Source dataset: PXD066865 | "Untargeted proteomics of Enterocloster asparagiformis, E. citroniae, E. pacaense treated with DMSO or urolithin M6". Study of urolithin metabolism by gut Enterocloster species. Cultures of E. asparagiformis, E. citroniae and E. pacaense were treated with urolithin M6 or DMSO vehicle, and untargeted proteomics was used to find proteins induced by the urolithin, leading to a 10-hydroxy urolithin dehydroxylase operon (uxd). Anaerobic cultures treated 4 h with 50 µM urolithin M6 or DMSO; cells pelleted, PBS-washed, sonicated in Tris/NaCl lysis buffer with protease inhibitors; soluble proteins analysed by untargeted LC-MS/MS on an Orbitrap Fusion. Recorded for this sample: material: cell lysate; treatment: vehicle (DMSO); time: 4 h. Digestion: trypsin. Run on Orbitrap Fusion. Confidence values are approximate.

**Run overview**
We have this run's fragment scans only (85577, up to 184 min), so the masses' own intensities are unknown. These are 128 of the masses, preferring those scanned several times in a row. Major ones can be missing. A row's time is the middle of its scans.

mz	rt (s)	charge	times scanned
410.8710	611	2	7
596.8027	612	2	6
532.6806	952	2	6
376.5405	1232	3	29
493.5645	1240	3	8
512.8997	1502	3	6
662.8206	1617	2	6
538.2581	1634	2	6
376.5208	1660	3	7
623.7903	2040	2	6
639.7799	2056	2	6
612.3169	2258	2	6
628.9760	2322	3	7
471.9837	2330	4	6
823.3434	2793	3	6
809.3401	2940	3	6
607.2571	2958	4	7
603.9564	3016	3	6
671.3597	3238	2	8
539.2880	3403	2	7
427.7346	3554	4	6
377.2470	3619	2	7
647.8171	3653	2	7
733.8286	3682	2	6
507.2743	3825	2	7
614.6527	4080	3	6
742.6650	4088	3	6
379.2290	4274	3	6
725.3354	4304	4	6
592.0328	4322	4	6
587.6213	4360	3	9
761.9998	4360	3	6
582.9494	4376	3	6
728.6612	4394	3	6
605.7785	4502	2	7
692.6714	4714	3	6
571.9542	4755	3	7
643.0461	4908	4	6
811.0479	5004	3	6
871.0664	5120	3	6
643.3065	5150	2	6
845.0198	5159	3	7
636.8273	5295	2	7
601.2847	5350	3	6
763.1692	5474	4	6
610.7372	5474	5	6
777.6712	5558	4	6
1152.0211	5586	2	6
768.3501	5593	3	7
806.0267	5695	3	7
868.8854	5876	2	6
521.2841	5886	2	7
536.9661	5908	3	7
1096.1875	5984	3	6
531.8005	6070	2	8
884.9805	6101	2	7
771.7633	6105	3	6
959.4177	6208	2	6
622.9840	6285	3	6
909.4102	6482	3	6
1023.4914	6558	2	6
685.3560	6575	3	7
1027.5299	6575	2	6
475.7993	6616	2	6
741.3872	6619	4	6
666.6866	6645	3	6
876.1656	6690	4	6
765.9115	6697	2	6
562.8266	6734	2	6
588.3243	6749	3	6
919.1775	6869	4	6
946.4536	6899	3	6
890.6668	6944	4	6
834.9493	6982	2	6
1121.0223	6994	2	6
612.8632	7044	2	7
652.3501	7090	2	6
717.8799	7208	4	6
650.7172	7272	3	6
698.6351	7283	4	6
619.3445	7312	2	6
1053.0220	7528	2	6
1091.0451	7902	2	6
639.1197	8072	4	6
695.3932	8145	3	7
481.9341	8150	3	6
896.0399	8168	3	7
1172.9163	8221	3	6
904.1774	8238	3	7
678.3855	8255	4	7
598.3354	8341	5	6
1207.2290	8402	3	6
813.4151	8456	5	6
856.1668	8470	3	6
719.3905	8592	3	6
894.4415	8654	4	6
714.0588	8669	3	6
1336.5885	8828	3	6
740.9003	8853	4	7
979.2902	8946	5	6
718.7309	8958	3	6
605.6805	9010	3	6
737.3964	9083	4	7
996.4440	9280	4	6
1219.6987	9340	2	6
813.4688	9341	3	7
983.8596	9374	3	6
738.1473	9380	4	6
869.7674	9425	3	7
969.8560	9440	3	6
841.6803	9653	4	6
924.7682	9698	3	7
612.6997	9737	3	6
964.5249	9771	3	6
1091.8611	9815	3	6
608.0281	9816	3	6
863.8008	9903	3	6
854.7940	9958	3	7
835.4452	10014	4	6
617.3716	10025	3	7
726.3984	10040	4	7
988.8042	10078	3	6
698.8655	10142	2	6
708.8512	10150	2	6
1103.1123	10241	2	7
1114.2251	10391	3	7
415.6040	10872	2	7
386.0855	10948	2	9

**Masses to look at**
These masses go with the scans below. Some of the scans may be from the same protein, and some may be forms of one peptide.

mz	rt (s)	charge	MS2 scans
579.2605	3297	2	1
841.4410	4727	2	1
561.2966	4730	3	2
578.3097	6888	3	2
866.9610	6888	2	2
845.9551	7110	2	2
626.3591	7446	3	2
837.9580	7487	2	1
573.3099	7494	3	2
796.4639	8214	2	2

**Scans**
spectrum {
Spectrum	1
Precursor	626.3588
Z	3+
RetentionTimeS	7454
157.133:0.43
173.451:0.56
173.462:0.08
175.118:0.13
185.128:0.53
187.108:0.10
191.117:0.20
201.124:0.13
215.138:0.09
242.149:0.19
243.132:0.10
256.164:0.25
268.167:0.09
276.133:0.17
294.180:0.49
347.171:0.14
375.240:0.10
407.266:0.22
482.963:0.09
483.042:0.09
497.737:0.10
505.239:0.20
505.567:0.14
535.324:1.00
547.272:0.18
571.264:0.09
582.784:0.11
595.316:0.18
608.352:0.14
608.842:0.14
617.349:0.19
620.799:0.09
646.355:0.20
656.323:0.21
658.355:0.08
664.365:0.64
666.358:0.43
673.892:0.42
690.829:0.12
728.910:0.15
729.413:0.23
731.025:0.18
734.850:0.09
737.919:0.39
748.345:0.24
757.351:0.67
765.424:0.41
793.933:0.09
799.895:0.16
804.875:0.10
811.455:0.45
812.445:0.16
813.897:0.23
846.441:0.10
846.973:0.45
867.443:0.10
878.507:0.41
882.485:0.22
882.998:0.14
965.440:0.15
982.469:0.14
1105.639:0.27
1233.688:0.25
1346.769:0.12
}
Marked peaks: a2 (157.13), y1 (175.12), b2 (185.13), int. QI (242.15), b3 (256.16), int. FQ (276.13), int. AFQ (347.17), y4 (595.32), y10-H2O++ (608.35), y10-NH3++ (608.84), y10++ (617.35), y5 (666.36), y11++ (673.89), y12-H2O++ (728.91), y12-NH3++ (729.41), y12++ (737.92), y6 (765.42), y13++ (811.46), y14++ (846.97), y7 (878.51), y15++ (882.49), y9 (1105.64), y10 (1233.69), y11 (1346.77)
Putative peptide: LAAFQIQNLLVAYKER, 99%
Protein: Carbohydrate diacid regulator (ABID13_000391, A0A3E2V2S2, Enterocloster citroniae)

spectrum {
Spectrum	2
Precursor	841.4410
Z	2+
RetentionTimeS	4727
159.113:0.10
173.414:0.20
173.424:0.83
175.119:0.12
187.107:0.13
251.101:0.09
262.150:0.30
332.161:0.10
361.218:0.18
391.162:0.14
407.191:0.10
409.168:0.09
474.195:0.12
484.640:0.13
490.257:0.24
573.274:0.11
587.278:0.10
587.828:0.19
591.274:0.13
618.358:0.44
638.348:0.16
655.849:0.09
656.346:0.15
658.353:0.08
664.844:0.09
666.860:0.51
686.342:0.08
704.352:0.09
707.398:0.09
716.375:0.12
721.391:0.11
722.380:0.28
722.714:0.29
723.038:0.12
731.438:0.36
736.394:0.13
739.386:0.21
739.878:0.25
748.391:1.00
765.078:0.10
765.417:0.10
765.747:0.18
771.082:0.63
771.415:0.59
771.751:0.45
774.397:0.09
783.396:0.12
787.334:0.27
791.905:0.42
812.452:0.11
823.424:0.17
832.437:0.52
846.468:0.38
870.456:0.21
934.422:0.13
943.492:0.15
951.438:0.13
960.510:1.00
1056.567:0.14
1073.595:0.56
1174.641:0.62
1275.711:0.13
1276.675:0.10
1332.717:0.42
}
Marked peaks: a2 (159.11), y1 (175.12), b2 (187.11), int. SY (251.10), y2 (262.15), b3-H2O (332.16), y3 (361.22), b4 (407.19), int. SYGT (409.17), y4 (490.26), y10++ (587.83), b6-H2O (591.27), y5 (618.36), y11++ (638.35), y12-NH3++ (658.35), y12++ (666.86), b7-H2O (704.35), b7 (722.38), y6 (731.44), y13-H2O++ (739.39), y13-NH3++ (739.88), y13++ (748.39), y14-NH3++ (783.40), y14++ (791.91), parent-H2O++ (832.44), y7 (846.47), b9-NH3 (934.42), y8-NH3 (943.49), b9 (951.44), y8 (960.51), y9-NH3 (1056.57), y9 (1073.60), y10 (1174.64), y12 (1332.72)
Putative peptide: VSYGTTINDIKEVSR, 99%
Protein: a variant or close relative of Carbohydrate diacid regulator (ABID13_000391, A0A3E2V2S2, Enterocloster citroniae)

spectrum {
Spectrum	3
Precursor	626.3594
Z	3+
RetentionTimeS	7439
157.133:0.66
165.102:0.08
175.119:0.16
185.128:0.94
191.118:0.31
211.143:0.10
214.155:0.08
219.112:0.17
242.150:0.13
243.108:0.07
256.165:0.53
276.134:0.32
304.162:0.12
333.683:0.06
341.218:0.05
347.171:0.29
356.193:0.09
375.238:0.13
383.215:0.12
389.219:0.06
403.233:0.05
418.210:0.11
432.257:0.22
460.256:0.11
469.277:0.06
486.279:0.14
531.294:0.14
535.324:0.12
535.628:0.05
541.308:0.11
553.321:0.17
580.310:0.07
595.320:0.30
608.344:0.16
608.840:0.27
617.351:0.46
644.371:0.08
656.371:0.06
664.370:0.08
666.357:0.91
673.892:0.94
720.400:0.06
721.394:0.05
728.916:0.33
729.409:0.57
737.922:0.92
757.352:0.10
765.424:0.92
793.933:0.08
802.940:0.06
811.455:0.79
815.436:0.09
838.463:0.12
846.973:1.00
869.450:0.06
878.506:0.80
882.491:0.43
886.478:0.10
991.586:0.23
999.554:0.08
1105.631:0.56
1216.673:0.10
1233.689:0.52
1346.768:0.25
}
Same precursor as scan 1 and at about the same time. The peaks in common include scan 1's y10, y10++, y11, y11++, y12++, y13++, y14++ and y15++.
Marked peaks: a2 (157.13), y1 (175.12), b2 (185.13), int. AF-CO (191.12), int. QI-CO (214.16), int. AF (219.11), int. QI (242.15), int. QN (243.11), b3 (256.17), int. FQ (276.13), y2 (304.16), y5++ (333.68), int. NLL (341.22), int. AFQ (347.17), int. IQN (356.19), a4 (375.24), y6++ (383.22), int. FQI (389.22), b4 (403.23), int. AAFQ (418.21), y3 (432.26), int. AFQI (460.26), int. IQNL (469.28), b5 (531.29), y13+++ (541.31), y9++ (553.32), y4 (595.32), y10-H2O++ (608.34), y10-NH3++ (608.84), y10++ (617.35), b6 (644.37), y5 (666.36), y11++ (673.89), y12-H2O++ (728.92), y12-NH3++ (729.41), y12++ (737.92), y6 (765.42), y13-NH3++ (802.94), y13++ (811.46), y14-NH3++ (838.46), y14++ (846.97), b8-NH3 (869.45), y7 (878.51), y15++ (882.49), b8 (886.48), y8 (991.59), b9 (999.55), y9 (1105.63), y10-NH3 (1216.67), y10 (1233.69), y11 (1346.77)
Putative peptide: LAAFQIQNLLVAYKER, 99%
Protein: Carbohydrate diacid regulator (ABID13_000391, A0A3E2V2S2, Enterocloster citroniae)

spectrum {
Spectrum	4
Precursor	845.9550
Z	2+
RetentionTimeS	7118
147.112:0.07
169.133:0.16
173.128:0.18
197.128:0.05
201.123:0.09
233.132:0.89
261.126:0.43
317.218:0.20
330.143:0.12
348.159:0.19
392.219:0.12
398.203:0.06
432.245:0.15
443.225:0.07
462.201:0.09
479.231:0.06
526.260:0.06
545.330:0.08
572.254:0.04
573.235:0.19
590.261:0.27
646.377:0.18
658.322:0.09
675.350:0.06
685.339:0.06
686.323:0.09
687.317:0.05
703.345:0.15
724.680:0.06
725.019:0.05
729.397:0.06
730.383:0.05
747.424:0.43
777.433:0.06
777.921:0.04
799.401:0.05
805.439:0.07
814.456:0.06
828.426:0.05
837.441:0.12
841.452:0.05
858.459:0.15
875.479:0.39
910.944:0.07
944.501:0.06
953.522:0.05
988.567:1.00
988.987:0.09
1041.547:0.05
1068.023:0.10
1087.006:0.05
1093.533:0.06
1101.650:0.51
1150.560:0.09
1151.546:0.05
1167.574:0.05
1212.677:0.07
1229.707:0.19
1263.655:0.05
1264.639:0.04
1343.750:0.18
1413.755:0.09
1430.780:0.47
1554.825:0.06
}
Marked peaks: y1 (147.11), int. IS-CO (173.13), b2-CH4SO (197.13), int. IS (201.12), a2 (233.13), b2 (261.13), y3 (317.22), int. SNQ (330.14), b3 (348.16), b4-CH4SO (398.20), y4 (432.25), int. ISNQ (443.23), b4 (462.20), b5-CH4SO (526.26), y5 (545.33), b5-H2O (572.25), b5-NH3 (573.24), b5 (590.26), y6 (646.38), a6 (675.35), b6-H2O (685.34), b6-NH3 (686.32), b6 (703.35), y7 (747.42), b7-NH3 (799.40), parent-NH3++ (837.44), y8-NH3 (858.46), y8 (875.48), y9 (988.57), y10 (1101.65), y11-NH3 (1212.68), y11 (1229.71), y12 (1343.75), y13-NH3 (1413.76), y13 (1430.78)
Putative peptide: M(+15.99)ISNQILQTTLDGLK, 99%
Protein: Carbohydrate diacid regulator (ABID13_000391, A0A3E2V2S2, Enterocloster citroniae)

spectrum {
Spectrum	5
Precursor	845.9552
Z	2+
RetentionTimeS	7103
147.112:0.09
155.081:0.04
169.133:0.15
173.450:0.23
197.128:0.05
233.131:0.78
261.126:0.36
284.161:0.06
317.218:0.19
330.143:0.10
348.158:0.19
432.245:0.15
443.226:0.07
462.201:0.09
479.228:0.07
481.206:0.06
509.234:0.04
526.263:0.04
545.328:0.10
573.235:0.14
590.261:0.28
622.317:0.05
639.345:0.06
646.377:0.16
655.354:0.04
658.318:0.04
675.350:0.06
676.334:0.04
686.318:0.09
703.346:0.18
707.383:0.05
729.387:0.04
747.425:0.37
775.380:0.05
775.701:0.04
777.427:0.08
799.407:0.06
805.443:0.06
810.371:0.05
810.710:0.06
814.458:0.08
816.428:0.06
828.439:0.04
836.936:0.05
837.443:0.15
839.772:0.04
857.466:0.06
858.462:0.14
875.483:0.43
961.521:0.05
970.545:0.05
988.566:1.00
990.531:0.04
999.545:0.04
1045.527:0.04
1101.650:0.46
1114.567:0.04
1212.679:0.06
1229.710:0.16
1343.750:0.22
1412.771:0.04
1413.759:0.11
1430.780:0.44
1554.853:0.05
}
The same precursor as scan 4 and at about the same time. The peaks in common include scan 4's y6, y7, y8, y9, y10, y11, y12 and y13.
Marked peaks: y1 (147.11), b2-CH4SO (197.13), a2 (233.13), b2 (261.13), b3-CH4SO (284.16), y3 (317.22), int. SNQ (330.14), b3 (348.16), y4 (432.25), int. ISNQ (443.23), b4 (462.20), b5-CH4SO (526.26), y5 (545.33), b5-NH3 (573.24), b5 (590.26), b6-CH4SO (639.35), y6 (646.38), a6 (675.35), b6-NH3 (686.32), b6 (703.35), y13-NH3++ (707.38), y7 (747.43), b7-NH3 (799.41), b7 (816.43), parent-NH3++ (837.44), y8-H2O (857.47), y8-NH3 (858.46), y8 (875.48), y9 (988.57), b9 (1045.53), y10 (1101.65), y11-NH3 (1212.68), y11 (1229.71), y12 (1343.75), y13-H2O (1412.77), y13-NH3 (1413.76), y13 (1430.78)
Putative peptide: M(+15.99)ISNQILQTTLDGLK, 99%
Protein: Carbohydrate diacid regulator (ABID13_000391, A0A3E2V2S2, Enterocloster citroniae)

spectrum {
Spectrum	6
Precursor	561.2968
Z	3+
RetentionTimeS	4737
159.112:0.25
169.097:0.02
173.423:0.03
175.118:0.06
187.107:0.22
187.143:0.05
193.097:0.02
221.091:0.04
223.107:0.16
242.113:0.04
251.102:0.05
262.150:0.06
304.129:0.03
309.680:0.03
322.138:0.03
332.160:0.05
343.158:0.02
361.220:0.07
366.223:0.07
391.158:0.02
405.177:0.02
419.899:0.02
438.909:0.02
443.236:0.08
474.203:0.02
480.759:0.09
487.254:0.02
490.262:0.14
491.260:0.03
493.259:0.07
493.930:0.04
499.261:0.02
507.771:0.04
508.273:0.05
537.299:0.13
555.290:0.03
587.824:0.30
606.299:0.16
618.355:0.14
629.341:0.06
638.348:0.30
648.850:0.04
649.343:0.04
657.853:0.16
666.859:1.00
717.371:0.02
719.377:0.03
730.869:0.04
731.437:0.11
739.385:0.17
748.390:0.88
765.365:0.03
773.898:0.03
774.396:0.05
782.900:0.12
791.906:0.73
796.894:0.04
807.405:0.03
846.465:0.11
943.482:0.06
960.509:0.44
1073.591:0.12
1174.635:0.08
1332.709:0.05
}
Same neutral mass as scan 2, in a different charge state and at about the same time. The peaks in common include scan 2's y9, y10, y10++, y11++, y12, y12++, y13++ and y14++.
Marked peaks: a2 (159.11), b2-H2O (169.10), y1 (175.12), b2 (187.11), int. YG-CO (193.10), int. YG (221.09), int. SY-CO (223.11), int. SY (251.10), y2 (262.15), int. YGT-H2O (304.13), y5++ (309.68), int. YGT (322.14), b3-H2O (332.16), int. IND (343.16), y3 (361.22), y6++ (366.22), y8++ (480.76), y4 (490.26), y13+++ (499.26), y9++ (537.30), parent-H2O+++ (555.29), y10++ (587.82), y5 (618.36), y11-H2O++ (629.34), y11++ (638.35), y12-H2O++ (657.85), y12++ (666.86), y6 (731.44), y13-H2O++ (739.39), y13++ (748.39), y14-H2O++ (782.90), y14++ (791.91), y7 (846.47), y8-NH3 (943.48), y8 (960.51), y9 (1073.59), y10 (1174.64), y12 (1332.71)
Putative peptide: VSYGTTINDIKEVSR, 99%
Protein: a variant or close relative of Carbohydrate diacid regulator (ABID13_000391, A0A3E2V2S2, Enterocloster citroniae)

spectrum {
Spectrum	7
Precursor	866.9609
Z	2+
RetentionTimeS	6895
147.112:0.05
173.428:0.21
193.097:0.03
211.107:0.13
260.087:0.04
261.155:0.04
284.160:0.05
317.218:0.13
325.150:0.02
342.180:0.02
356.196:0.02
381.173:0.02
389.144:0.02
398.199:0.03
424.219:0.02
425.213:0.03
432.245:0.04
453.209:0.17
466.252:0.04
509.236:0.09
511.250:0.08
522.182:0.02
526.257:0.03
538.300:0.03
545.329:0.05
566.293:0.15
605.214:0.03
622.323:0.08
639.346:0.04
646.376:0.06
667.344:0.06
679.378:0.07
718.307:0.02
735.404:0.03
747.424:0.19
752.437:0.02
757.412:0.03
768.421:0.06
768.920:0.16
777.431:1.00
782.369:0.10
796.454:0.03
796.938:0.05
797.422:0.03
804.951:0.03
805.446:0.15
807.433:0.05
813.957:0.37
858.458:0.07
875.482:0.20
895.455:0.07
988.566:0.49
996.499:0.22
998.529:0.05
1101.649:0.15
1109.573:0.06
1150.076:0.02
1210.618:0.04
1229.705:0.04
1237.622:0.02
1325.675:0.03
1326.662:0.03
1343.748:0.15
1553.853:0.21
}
Compared with scan 5, the neutral mass is about 42.01 Da heavier. The peaks in common include that scan's y5, y6, y7, y8, y9, y10, y11 and y12.
Marked peaks: y1 (147.11), y3 (317.22), y4 (432.25), y5 (545.33), y6 (646.38), y7 (747.42), y8 (875.48), y9 (988.57), y10 (1101.65), y11 (1229.71), y12 (1343.75)
Putative peptide: (+42.01)-M(+15.99)ISNQILQTTLDGLK, 99%
Protein: Carbohydrate diacid regulator (ABID13_000391, A0A3E2V2S2, Enterocloster citroniae)

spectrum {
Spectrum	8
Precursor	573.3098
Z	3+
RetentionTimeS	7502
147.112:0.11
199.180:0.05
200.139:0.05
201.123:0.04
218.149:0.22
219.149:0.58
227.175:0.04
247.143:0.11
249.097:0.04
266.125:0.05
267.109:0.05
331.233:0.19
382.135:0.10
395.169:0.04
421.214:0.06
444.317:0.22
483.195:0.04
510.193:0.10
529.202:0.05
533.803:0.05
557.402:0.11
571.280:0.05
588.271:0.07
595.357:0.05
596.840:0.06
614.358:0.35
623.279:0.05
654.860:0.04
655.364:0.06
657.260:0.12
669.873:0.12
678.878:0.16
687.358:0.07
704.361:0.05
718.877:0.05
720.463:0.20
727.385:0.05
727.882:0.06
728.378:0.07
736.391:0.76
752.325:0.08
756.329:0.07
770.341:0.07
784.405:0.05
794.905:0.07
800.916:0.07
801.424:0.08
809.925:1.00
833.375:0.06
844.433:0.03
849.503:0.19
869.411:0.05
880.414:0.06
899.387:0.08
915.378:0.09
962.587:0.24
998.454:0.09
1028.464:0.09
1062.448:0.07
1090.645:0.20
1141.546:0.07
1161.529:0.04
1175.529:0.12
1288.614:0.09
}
Marked peaks: y1 (147.11), int. IL-CO (199.18), y2-H2O (200.14), y2-NH3 (201.12), y2 (218.15), a2 (219.15), int. IL (227.18), b2 (247.14), int. EH-H2O (249.10), int. HQ (266.13), int. EH (267.11), y3 (331.23), int. DEH (382.14), int. EHQ (395.17), y4 (444.32), int. DEHQ (510.19), int. FDEH (529.20), y5 (557.40), y10++ (614.36), y11-H2O++ (669.87), y11++ (678.88), y6 (720.46), y12-H2O++ (727.39), y12-NH3++ (727.88), y12-NH3++ isotope (728.38), y12++ (736.39), b6 (756.33), y13-H2O++ (800.92), y13-H2O++ isotope (801.42), y13++ (809.93), y7 (849.50), b7 (869.41), y8 (962.59), b8 (998.45), y9 (1090.65)
Putative peptide: VFDEHQLEYILLAK, 99%
Protein: Carbohydrate diacid regulator (ABID13_000391, A0A3E2V2S2, Enterocloster citroniae)

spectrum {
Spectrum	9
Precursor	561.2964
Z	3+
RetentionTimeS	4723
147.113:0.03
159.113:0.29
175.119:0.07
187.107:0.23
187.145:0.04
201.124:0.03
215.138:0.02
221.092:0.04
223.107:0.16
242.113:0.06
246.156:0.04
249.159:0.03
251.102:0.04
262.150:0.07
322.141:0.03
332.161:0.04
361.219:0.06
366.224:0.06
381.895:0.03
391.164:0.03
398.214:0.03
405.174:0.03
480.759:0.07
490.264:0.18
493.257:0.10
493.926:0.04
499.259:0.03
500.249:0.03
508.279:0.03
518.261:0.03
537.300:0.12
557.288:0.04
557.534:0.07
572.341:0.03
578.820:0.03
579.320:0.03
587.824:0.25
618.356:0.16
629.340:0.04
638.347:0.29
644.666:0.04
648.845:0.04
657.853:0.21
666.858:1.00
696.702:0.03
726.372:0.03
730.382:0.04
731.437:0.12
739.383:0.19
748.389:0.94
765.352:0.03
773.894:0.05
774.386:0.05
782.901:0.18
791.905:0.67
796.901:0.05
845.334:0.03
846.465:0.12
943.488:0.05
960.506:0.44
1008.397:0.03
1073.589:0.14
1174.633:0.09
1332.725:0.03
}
Same neutral mass as scan 2, at another charge and at about the same time. Recurring here: that scan's y8, y9, y10, y10++, y11++, y12++, y13++ and y14++.
Marked peaks: a2 (159.11), y1 (175.12), b2 (187.11), int. TI-CO (187.15), int. TI (215.14), int. YG (221.09), int. SY-CO (223.11), int. SY (251.10), y2 (262.15), int. YGT (322.14), b3-H2O (332.16), y3 (361.22), y6++ (366.22), y8++ (480.76), y4 (490.26), y13+++ (499.26), y9++ (537.30), y10-H2O++ (578.82), y10-H2O++ isotope (579.32), y10++ (587.82), y5 (618.36), y11-H2O++ (629.34), y11++ (638.35), y12-H2O++ (657.85), y12++ (666.86), y6 (731.44), y13-H2O++ (739.38), y13++ (748.39), y14-H2O++ (782.90), y14++ (791.91), y7 (846.47), y8-NH3 (943.49), y8 (960.51), y9 (1073.59), y10 (1174.63)
Putative peptide: VSYGTTINDIKEVSR, 99%
Protein: a variant or close relative of Carbohydrate diacid regulator (ABID13_000391, A0A3E2V2S2, Enterocloster citroniae)

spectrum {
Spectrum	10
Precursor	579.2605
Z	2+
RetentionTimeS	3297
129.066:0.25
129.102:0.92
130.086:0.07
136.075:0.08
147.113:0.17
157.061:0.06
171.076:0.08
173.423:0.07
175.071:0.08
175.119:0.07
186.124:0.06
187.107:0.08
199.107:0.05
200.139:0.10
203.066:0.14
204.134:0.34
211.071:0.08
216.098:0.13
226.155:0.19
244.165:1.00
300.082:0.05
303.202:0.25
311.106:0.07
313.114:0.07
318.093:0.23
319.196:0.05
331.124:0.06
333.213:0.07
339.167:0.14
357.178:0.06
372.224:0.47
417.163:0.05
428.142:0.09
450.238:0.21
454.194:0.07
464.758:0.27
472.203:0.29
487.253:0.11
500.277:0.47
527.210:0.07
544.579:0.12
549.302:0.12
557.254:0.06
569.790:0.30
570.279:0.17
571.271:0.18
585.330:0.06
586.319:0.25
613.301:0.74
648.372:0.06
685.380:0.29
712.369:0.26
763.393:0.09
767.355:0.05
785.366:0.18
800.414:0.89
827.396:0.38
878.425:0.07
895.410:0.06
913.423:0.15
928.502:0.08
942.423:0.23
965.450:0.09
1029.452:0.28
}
Marked peaks: b2 (129.07), y1-H2O (129.10), y1-NH3 (130.09), immonium Y (136.08), y1 (147.11), y2-H2O (186.12), y2-NH3 (187.11), y2 (204.13), b3 (216.10), int. SDD-H2O (300.08), y3 (303.20), b4-H2O (313.11), int. SDD (318.09), b4 (331.12), int. SDDV (417.16), b5-H2O (428.14), y4 (450.24), b6-H2O (527.21), y5-CH4SO (549.30), y5 (613.30), y6-CH4SO (648.37), y6 (712.37), y7-CH4SO (763.39), y7 (827.40), y8-CH4SO (878.43), y8 (942.42), y9-CH4SO (965.45), y9 (1029.45)
Putative peptide: GASDDVYM(+15.99)VGK, 99%
Protein: Carbohydrate diacid regulator (ABID13_000391, A0A3E2V2S2, Enterocloster citroniae)

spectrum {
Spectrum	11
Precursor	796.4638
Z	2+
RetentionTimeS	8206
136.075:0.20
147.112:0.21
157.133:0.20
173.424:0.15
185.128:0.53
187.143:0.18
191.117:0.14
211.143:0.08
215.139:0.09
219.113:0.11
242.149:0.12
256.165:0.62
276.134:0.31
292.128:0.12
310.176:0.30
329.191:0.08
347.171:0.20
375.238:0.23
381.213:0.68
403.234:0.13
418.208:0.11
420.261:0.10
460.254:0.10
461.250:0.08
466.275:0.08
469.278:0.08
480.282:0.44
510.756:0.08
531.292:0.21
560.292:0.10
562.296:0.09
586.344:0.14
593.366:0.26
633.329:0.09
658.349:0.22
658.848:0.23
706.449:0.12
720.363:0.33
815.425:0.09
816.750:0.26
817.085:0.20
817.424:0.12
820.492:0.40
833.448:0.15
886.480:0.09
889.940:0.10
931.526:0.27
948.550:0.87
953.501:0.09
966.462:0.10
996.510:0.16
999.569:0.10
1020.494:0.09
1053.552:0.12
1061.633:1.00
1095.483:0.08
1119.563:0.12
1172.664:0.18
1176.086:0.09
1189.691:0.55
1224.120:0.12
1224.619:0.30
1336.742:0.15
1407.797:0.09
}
Compared with scan 1, the neutral mass is about 285.14 Da lighter. Shared peaks include that scan's b2 and b3. Moved by the same mass: scan 1's y4 to 310.18 (y2 here), y5 to 381.21 (y3 here), y6 to 480.28 (y4 here), y7 to 593.37 (y5 here), y9 to 820.49 (y7 here).
Marked peaks: immonium Y (136.08), y1 (147.11), a2 (157.13), b2 (185.13), int. AF-CO (191.12), int. AF (219.11), int. QI (242.15), b3 (256.17), int. FQ (276.13), y2 (310.18), int. AFQ (347.17), a4 (375.24), y3 (381.21), b4 (403.23), int. AAFQ (418.21), int. AFQI (460.25), int. IQNL (469.28), y4 (480.28), b5 (531.29), y5 (593.37), y6 (706.45), y7 (820.49), b8 (886.48), y8-NH3 (931.53), y8 (948.55), b9 (999.57), y9 (1061.63), y10-NH3 (1172.66), y10 (1189.69), y12 (1407.80)
Putative peptide: LAAFQIQNLLVAYK, 99%
Protein: Carbohydrate diacid regulator (ABID13_000391, A0A3E2V2S2, Enterocloster citroniae)

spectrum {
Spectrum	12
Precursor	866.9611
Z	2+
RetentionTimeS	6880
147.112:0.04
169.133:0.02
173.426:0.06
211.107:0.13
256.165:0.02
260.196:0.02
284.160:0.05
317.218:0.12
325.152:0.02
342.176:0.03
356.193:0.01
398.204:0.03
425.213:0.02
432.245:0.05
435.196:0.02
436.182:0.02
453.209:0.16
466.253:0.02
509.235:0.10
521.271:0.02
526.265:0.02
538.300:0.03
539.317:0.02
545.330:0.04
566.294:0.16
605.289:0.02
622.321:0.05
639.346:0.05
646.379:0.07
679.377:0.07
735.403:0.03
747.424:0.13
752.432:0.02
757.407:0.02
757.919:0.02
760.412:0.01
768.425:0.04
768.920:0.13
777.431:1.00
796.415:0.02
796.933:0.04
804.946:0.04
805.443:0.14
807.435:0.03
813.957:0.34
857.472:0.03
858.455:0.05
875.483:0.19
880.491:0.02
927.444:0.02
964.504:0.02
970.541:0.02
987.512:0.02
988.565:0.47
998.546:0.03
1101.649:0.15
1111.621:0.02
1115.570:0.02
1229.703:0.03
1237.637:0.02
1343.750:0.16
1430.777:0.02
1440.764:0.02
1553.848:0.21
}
Same precursor as scan 7 and at about the same time. The peaks in common include that scan's y5, y6, y7, y8, y9, y10, y11 and y12.
Marked peaks: y1 (147.11), y2 (260.20), y3 (317.22), int. NQI (356.19), y4 (432.25), y5 (545.33), y6 (646.38), y7 (747.42), y8-H2O (857.47), y8 (875.48), y9 (988.57), y10 (1101.65), y11 (1229.70), y12 (1343.75), y13 (1430.78)
Putative peptide: (+42.01)-M(+15.99)ISNQILQTTLDGLK, 99%
Protein: Carbohydrate diacid regulator (ABID13_000391, A0A3E2V2S2, Enterocloster citroniae)

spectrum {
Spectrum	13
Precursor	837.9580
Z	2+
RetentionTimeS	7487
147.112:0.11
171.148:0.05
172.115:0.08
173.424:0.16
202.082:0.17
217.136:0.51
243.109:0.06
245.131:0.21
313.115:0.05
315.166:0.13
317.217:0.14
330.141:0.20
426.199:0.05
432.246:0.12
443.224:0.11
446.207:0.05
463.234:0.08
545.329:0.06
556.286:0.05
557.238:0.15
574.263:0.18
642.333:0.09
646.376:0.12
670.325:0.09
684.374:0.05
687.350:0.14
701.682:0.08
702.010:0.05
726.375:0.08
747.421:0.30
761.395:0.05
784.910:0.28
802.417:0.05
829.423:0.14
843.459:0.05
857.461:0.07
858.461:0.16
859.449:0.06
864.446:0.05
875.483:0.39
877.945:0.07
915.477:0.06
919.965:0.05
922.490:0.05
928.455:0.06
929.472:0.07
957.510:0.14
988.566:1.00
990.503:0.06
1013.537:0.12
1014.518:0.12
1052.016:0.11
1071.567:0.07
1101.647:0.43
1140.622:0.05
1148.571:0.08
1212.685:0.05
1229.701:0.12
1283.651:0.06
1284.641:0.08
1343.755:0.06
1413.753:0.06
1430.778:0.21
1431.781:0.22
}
Compared with scan 4, this peptide measures about 15.99 Da lighter. Recurring here: scan 4's y6, y7, y8, y9, y10, y11, y12 and y13. Shifted by that mass: that scan's b2 to 245.13, b4 to 446.21, b5 to 574.26, b6 to 687.35.
Marked peaks: y1 (147.11), int. SN (202.08), a2 (217.14), int. NQ (243.11), b2 (245.13), int. ISN (315.17), y3 (317.22), int. SNQ (330.14), y4 (432.25), int. ISNQ (443.22), b4 (446.21), y5 (545.33), b5-NH3 (557.24), b5 (574.26), y6 (646.38), b6-NH3 (670.33), b6 (687.35), y7 (747.42), y8-H2O (857.46), y8-NH3 (858.46), y8 (875.48), y9 (988.57), y10 (1101.65), y11-NH3 (1212.69), y11 (1229.70), y12 (1343.76), y13-NH3 (1413.75), y13 (1430.78), y13 isotope (1431.78)
Putative peptide: MISNQILQTTLDGLK, 99%
Protein: Carbohydrate diacid regulator (ABID13_000391, A0A3E2V2S2, Enterocloster citroniae)

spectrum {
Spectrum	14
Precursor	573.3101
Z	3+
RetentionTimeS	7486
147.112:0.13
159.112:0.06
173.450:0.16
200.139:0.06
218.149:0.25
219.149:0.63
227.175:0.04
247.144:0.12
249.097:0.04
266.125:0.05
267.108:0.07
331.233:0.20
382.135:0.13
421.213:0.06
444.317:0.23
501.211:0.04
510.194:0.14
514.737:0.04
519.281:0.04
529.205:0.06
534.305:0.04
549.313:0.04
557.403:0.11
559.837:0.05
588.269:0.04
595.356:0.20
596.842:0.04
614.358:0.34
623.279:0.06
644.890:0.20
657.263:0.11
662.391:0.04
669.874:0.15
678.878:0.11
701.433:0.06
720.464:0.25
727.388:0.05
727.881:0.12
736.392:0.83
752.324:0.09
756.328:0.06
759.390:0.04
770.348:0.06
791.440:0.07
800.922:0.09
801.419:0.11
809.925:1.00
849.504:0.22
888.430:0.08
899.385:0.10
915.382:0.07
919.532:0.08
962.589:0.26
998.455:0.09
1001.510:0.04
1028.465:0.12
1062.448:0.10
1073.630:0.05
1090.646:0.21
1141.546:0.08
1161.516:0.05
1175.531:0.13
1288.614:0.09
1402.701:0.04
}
Same precursor as scan 8 and at about the same time. Recurring here: that scan's y6, y7, y8, y9, y10++, y11++, y12++ and y13++.
Marked peaks: y1 (147.11), y2-H2O (200.14), y2 (218.15), a2 (219.15), int. IL (227.18), b2 (247.14), int. EH-H2O (249.10), int. HQ (266.13), int. EH (267.11), y3 (331.23), int. DEH (382.14), y4 (444.32), int. DEHQ (510.19), int. LEYI (519.28), int. FDEH (529.21), y5 (557.40), y10++ (614.36), y11-H2O++ (669.87), y11++ (678.88), y6 (720.46), y12-H2O++ (727.39), y12-NH3++ (727.88), y12++ (736.39), b6 (756.33), y13-H2O++ (800.92), y13-NH3++ (801.42), y13++ (809.93), y7 (849.50), y8 (962.59), b8 (998.46), y9-NH3 (1073.63), y9 (1090.65), b9 (1161.52)
Putative peptide: VFDEHQLEYILLAK, 99%
Protein: Carbohydrate diacid regulator (ABID13_000391, A0A3E2V2S2, Enterocloster citroniae)

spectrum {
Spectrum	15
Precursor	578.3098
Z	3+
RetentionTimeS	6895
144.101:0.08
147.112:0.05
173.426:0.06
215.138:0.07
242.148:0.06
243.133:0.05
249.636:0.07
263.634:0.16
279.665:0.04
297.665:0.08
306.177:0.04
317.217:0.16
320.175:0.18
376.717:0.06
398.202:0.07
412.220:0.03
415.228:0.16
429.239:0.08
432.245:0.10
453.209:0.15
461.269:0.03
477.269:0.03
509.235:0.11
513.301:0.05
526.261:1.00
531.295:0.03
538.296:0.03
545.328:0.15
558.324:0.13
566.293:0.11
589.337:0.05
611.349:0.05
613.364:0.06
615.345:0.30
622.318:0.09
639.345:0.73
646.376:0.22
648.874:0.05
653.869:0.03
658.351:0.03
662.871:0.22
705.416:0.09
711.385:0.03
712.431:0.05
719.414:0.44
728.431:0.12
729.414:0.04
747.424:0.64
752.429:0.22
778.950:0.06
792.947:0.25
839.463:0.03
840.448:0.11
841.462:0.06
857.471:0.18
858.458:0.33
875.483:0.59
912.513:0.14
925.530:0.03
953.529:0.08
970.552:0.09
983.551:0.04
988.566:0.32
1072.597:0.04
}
Same neutral mass as scan 12, at another charge and at about the same time. The peaks in common include that scan's y1, y3, y4, y5, y6, y7, y8 and y9.
Marked peaks: y1 (147.11), y3 (317.22), y8-H2O++ (429.24), y4 (432.25), y5 (545.33), y6 (646.38), y7-H2O (729.41), y7 (747.42), y8-H2O (857.47), y8-NH3 (858.46), y8 (875.48), y9-H2O (970.55), y9 (988.57)
Putative peptide: (+42.01)-M(+15.99)ISNQILQTTLDGLK, 99%
Protein: Carbohydrate diacid regulator (ABID13_000391, A0A3E2V2S2, Enterocloster citroniae)

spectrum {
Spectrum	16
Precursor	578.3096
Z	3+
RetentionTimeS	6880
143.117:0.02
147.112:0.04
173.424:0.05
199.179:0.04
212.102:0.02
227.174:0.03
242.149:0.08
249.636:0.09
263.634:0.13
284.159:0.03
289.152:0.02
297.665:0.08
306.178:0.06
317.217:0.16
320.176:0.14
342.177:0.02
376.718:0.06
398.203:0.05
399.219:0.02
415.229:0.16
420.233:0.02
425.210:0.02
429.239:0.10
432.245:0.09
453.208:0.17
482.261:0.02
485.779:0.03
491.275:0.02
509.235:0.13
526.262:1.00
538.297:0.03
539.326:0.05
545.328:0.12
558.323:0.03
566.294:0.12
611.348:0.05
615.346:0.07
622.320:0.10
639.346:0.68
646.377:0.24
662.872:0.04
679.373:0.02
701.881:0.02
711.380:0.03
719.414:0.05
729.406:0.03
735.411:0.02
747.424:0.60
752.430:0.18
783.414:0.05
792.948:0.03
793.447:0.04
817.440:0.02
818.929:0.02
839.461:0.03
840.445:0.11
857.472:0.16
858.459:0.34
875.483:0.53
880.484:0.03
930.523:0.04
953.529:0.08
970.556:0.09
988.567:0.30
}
The same neutral mass as scan 7, in a different charge state and at about the same time. The peaks in common include scan 7's y1, y3, y4, y5, y6, y7, y8 and y9.
Marked peaks: y1 (147.11), int. IL-CO (199.18), int. IL (227.17), int. QI (242.15), y3 (317.22), y8-H2O++ (429.24), y4 (432.25), y9-H2O++ (485.78), y5 (545.33), y6 (646.38), y7 (747.42), y8-H2O (857.47), y8-NH3 (858.46), y8 (875.48), y9-H2O (970.56), y9 (988.57)
Putative peptide: (+42.01)-M(+15.99)ISNQILQTTLDGLK, 99%
Protein: Carbohydrate diacid regulator (ABID13_000391, A0A3E2V2S2, Enterocloster citroniae)

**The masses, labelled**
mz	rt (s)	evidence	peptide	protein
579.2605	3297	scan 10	GASDDVYM(+15.99)VGK	Carbohydrate diacid regulator (A0A3E2V2S2)
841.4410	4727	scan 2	VSYGTTINDIKEVSR	a variant or close relative of Carbohydrate diacid regulator (A0A3E2V2S2)
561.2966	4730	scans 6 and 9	VSYGTTINDIKEVSR	a variant or close relative of Carbohydrate diacid regulator (A0A3E2V2S2)
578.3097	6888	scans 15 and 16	(+42.01)-M(+15.99)ISNQILQTTLDGLK	Carbohydrate diacid regulator (A0A3E2V2S2)
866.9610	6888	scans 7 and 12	(+42.01)-M(+15.99)ISNQILQTTLDGLK	Carbohydrate diacid regulator (A0A3E2V2S2)
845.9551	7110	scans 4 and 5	M(+15.99)ISNQILQTTLDGLK	Carbohydrate diacid regulator (A0A3E2V2S2)
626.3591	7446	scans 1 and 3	LAAFQIQNLLVAYKER	Carbohydrate diacid regulator (A0A3E2V2S2)
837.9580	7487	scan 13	MISNQILQTTLDGLK	Carbohydrate diacid regulator (A0A3E2V2S2)
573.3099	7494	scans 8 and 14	VFDEHQLEYILLAK	Carbohydrate diacid regulator (A0A3E2V2S2)
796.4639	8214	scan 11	LAAFQIQNLLVAYK	Carbohydrate diacid regulator (A0A3E2V2S2)

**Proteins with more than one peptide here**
- Scans 1, 2, 3, 4, 5, 6, 7, 8, 9, 10, 11, 12, 13, 14, 15 and 16: 6 peptides of Carbohydrate diacid regulator (ABID13_000391, A0A3E2V2S2, Enterocloster citroniae) or of its close relatives.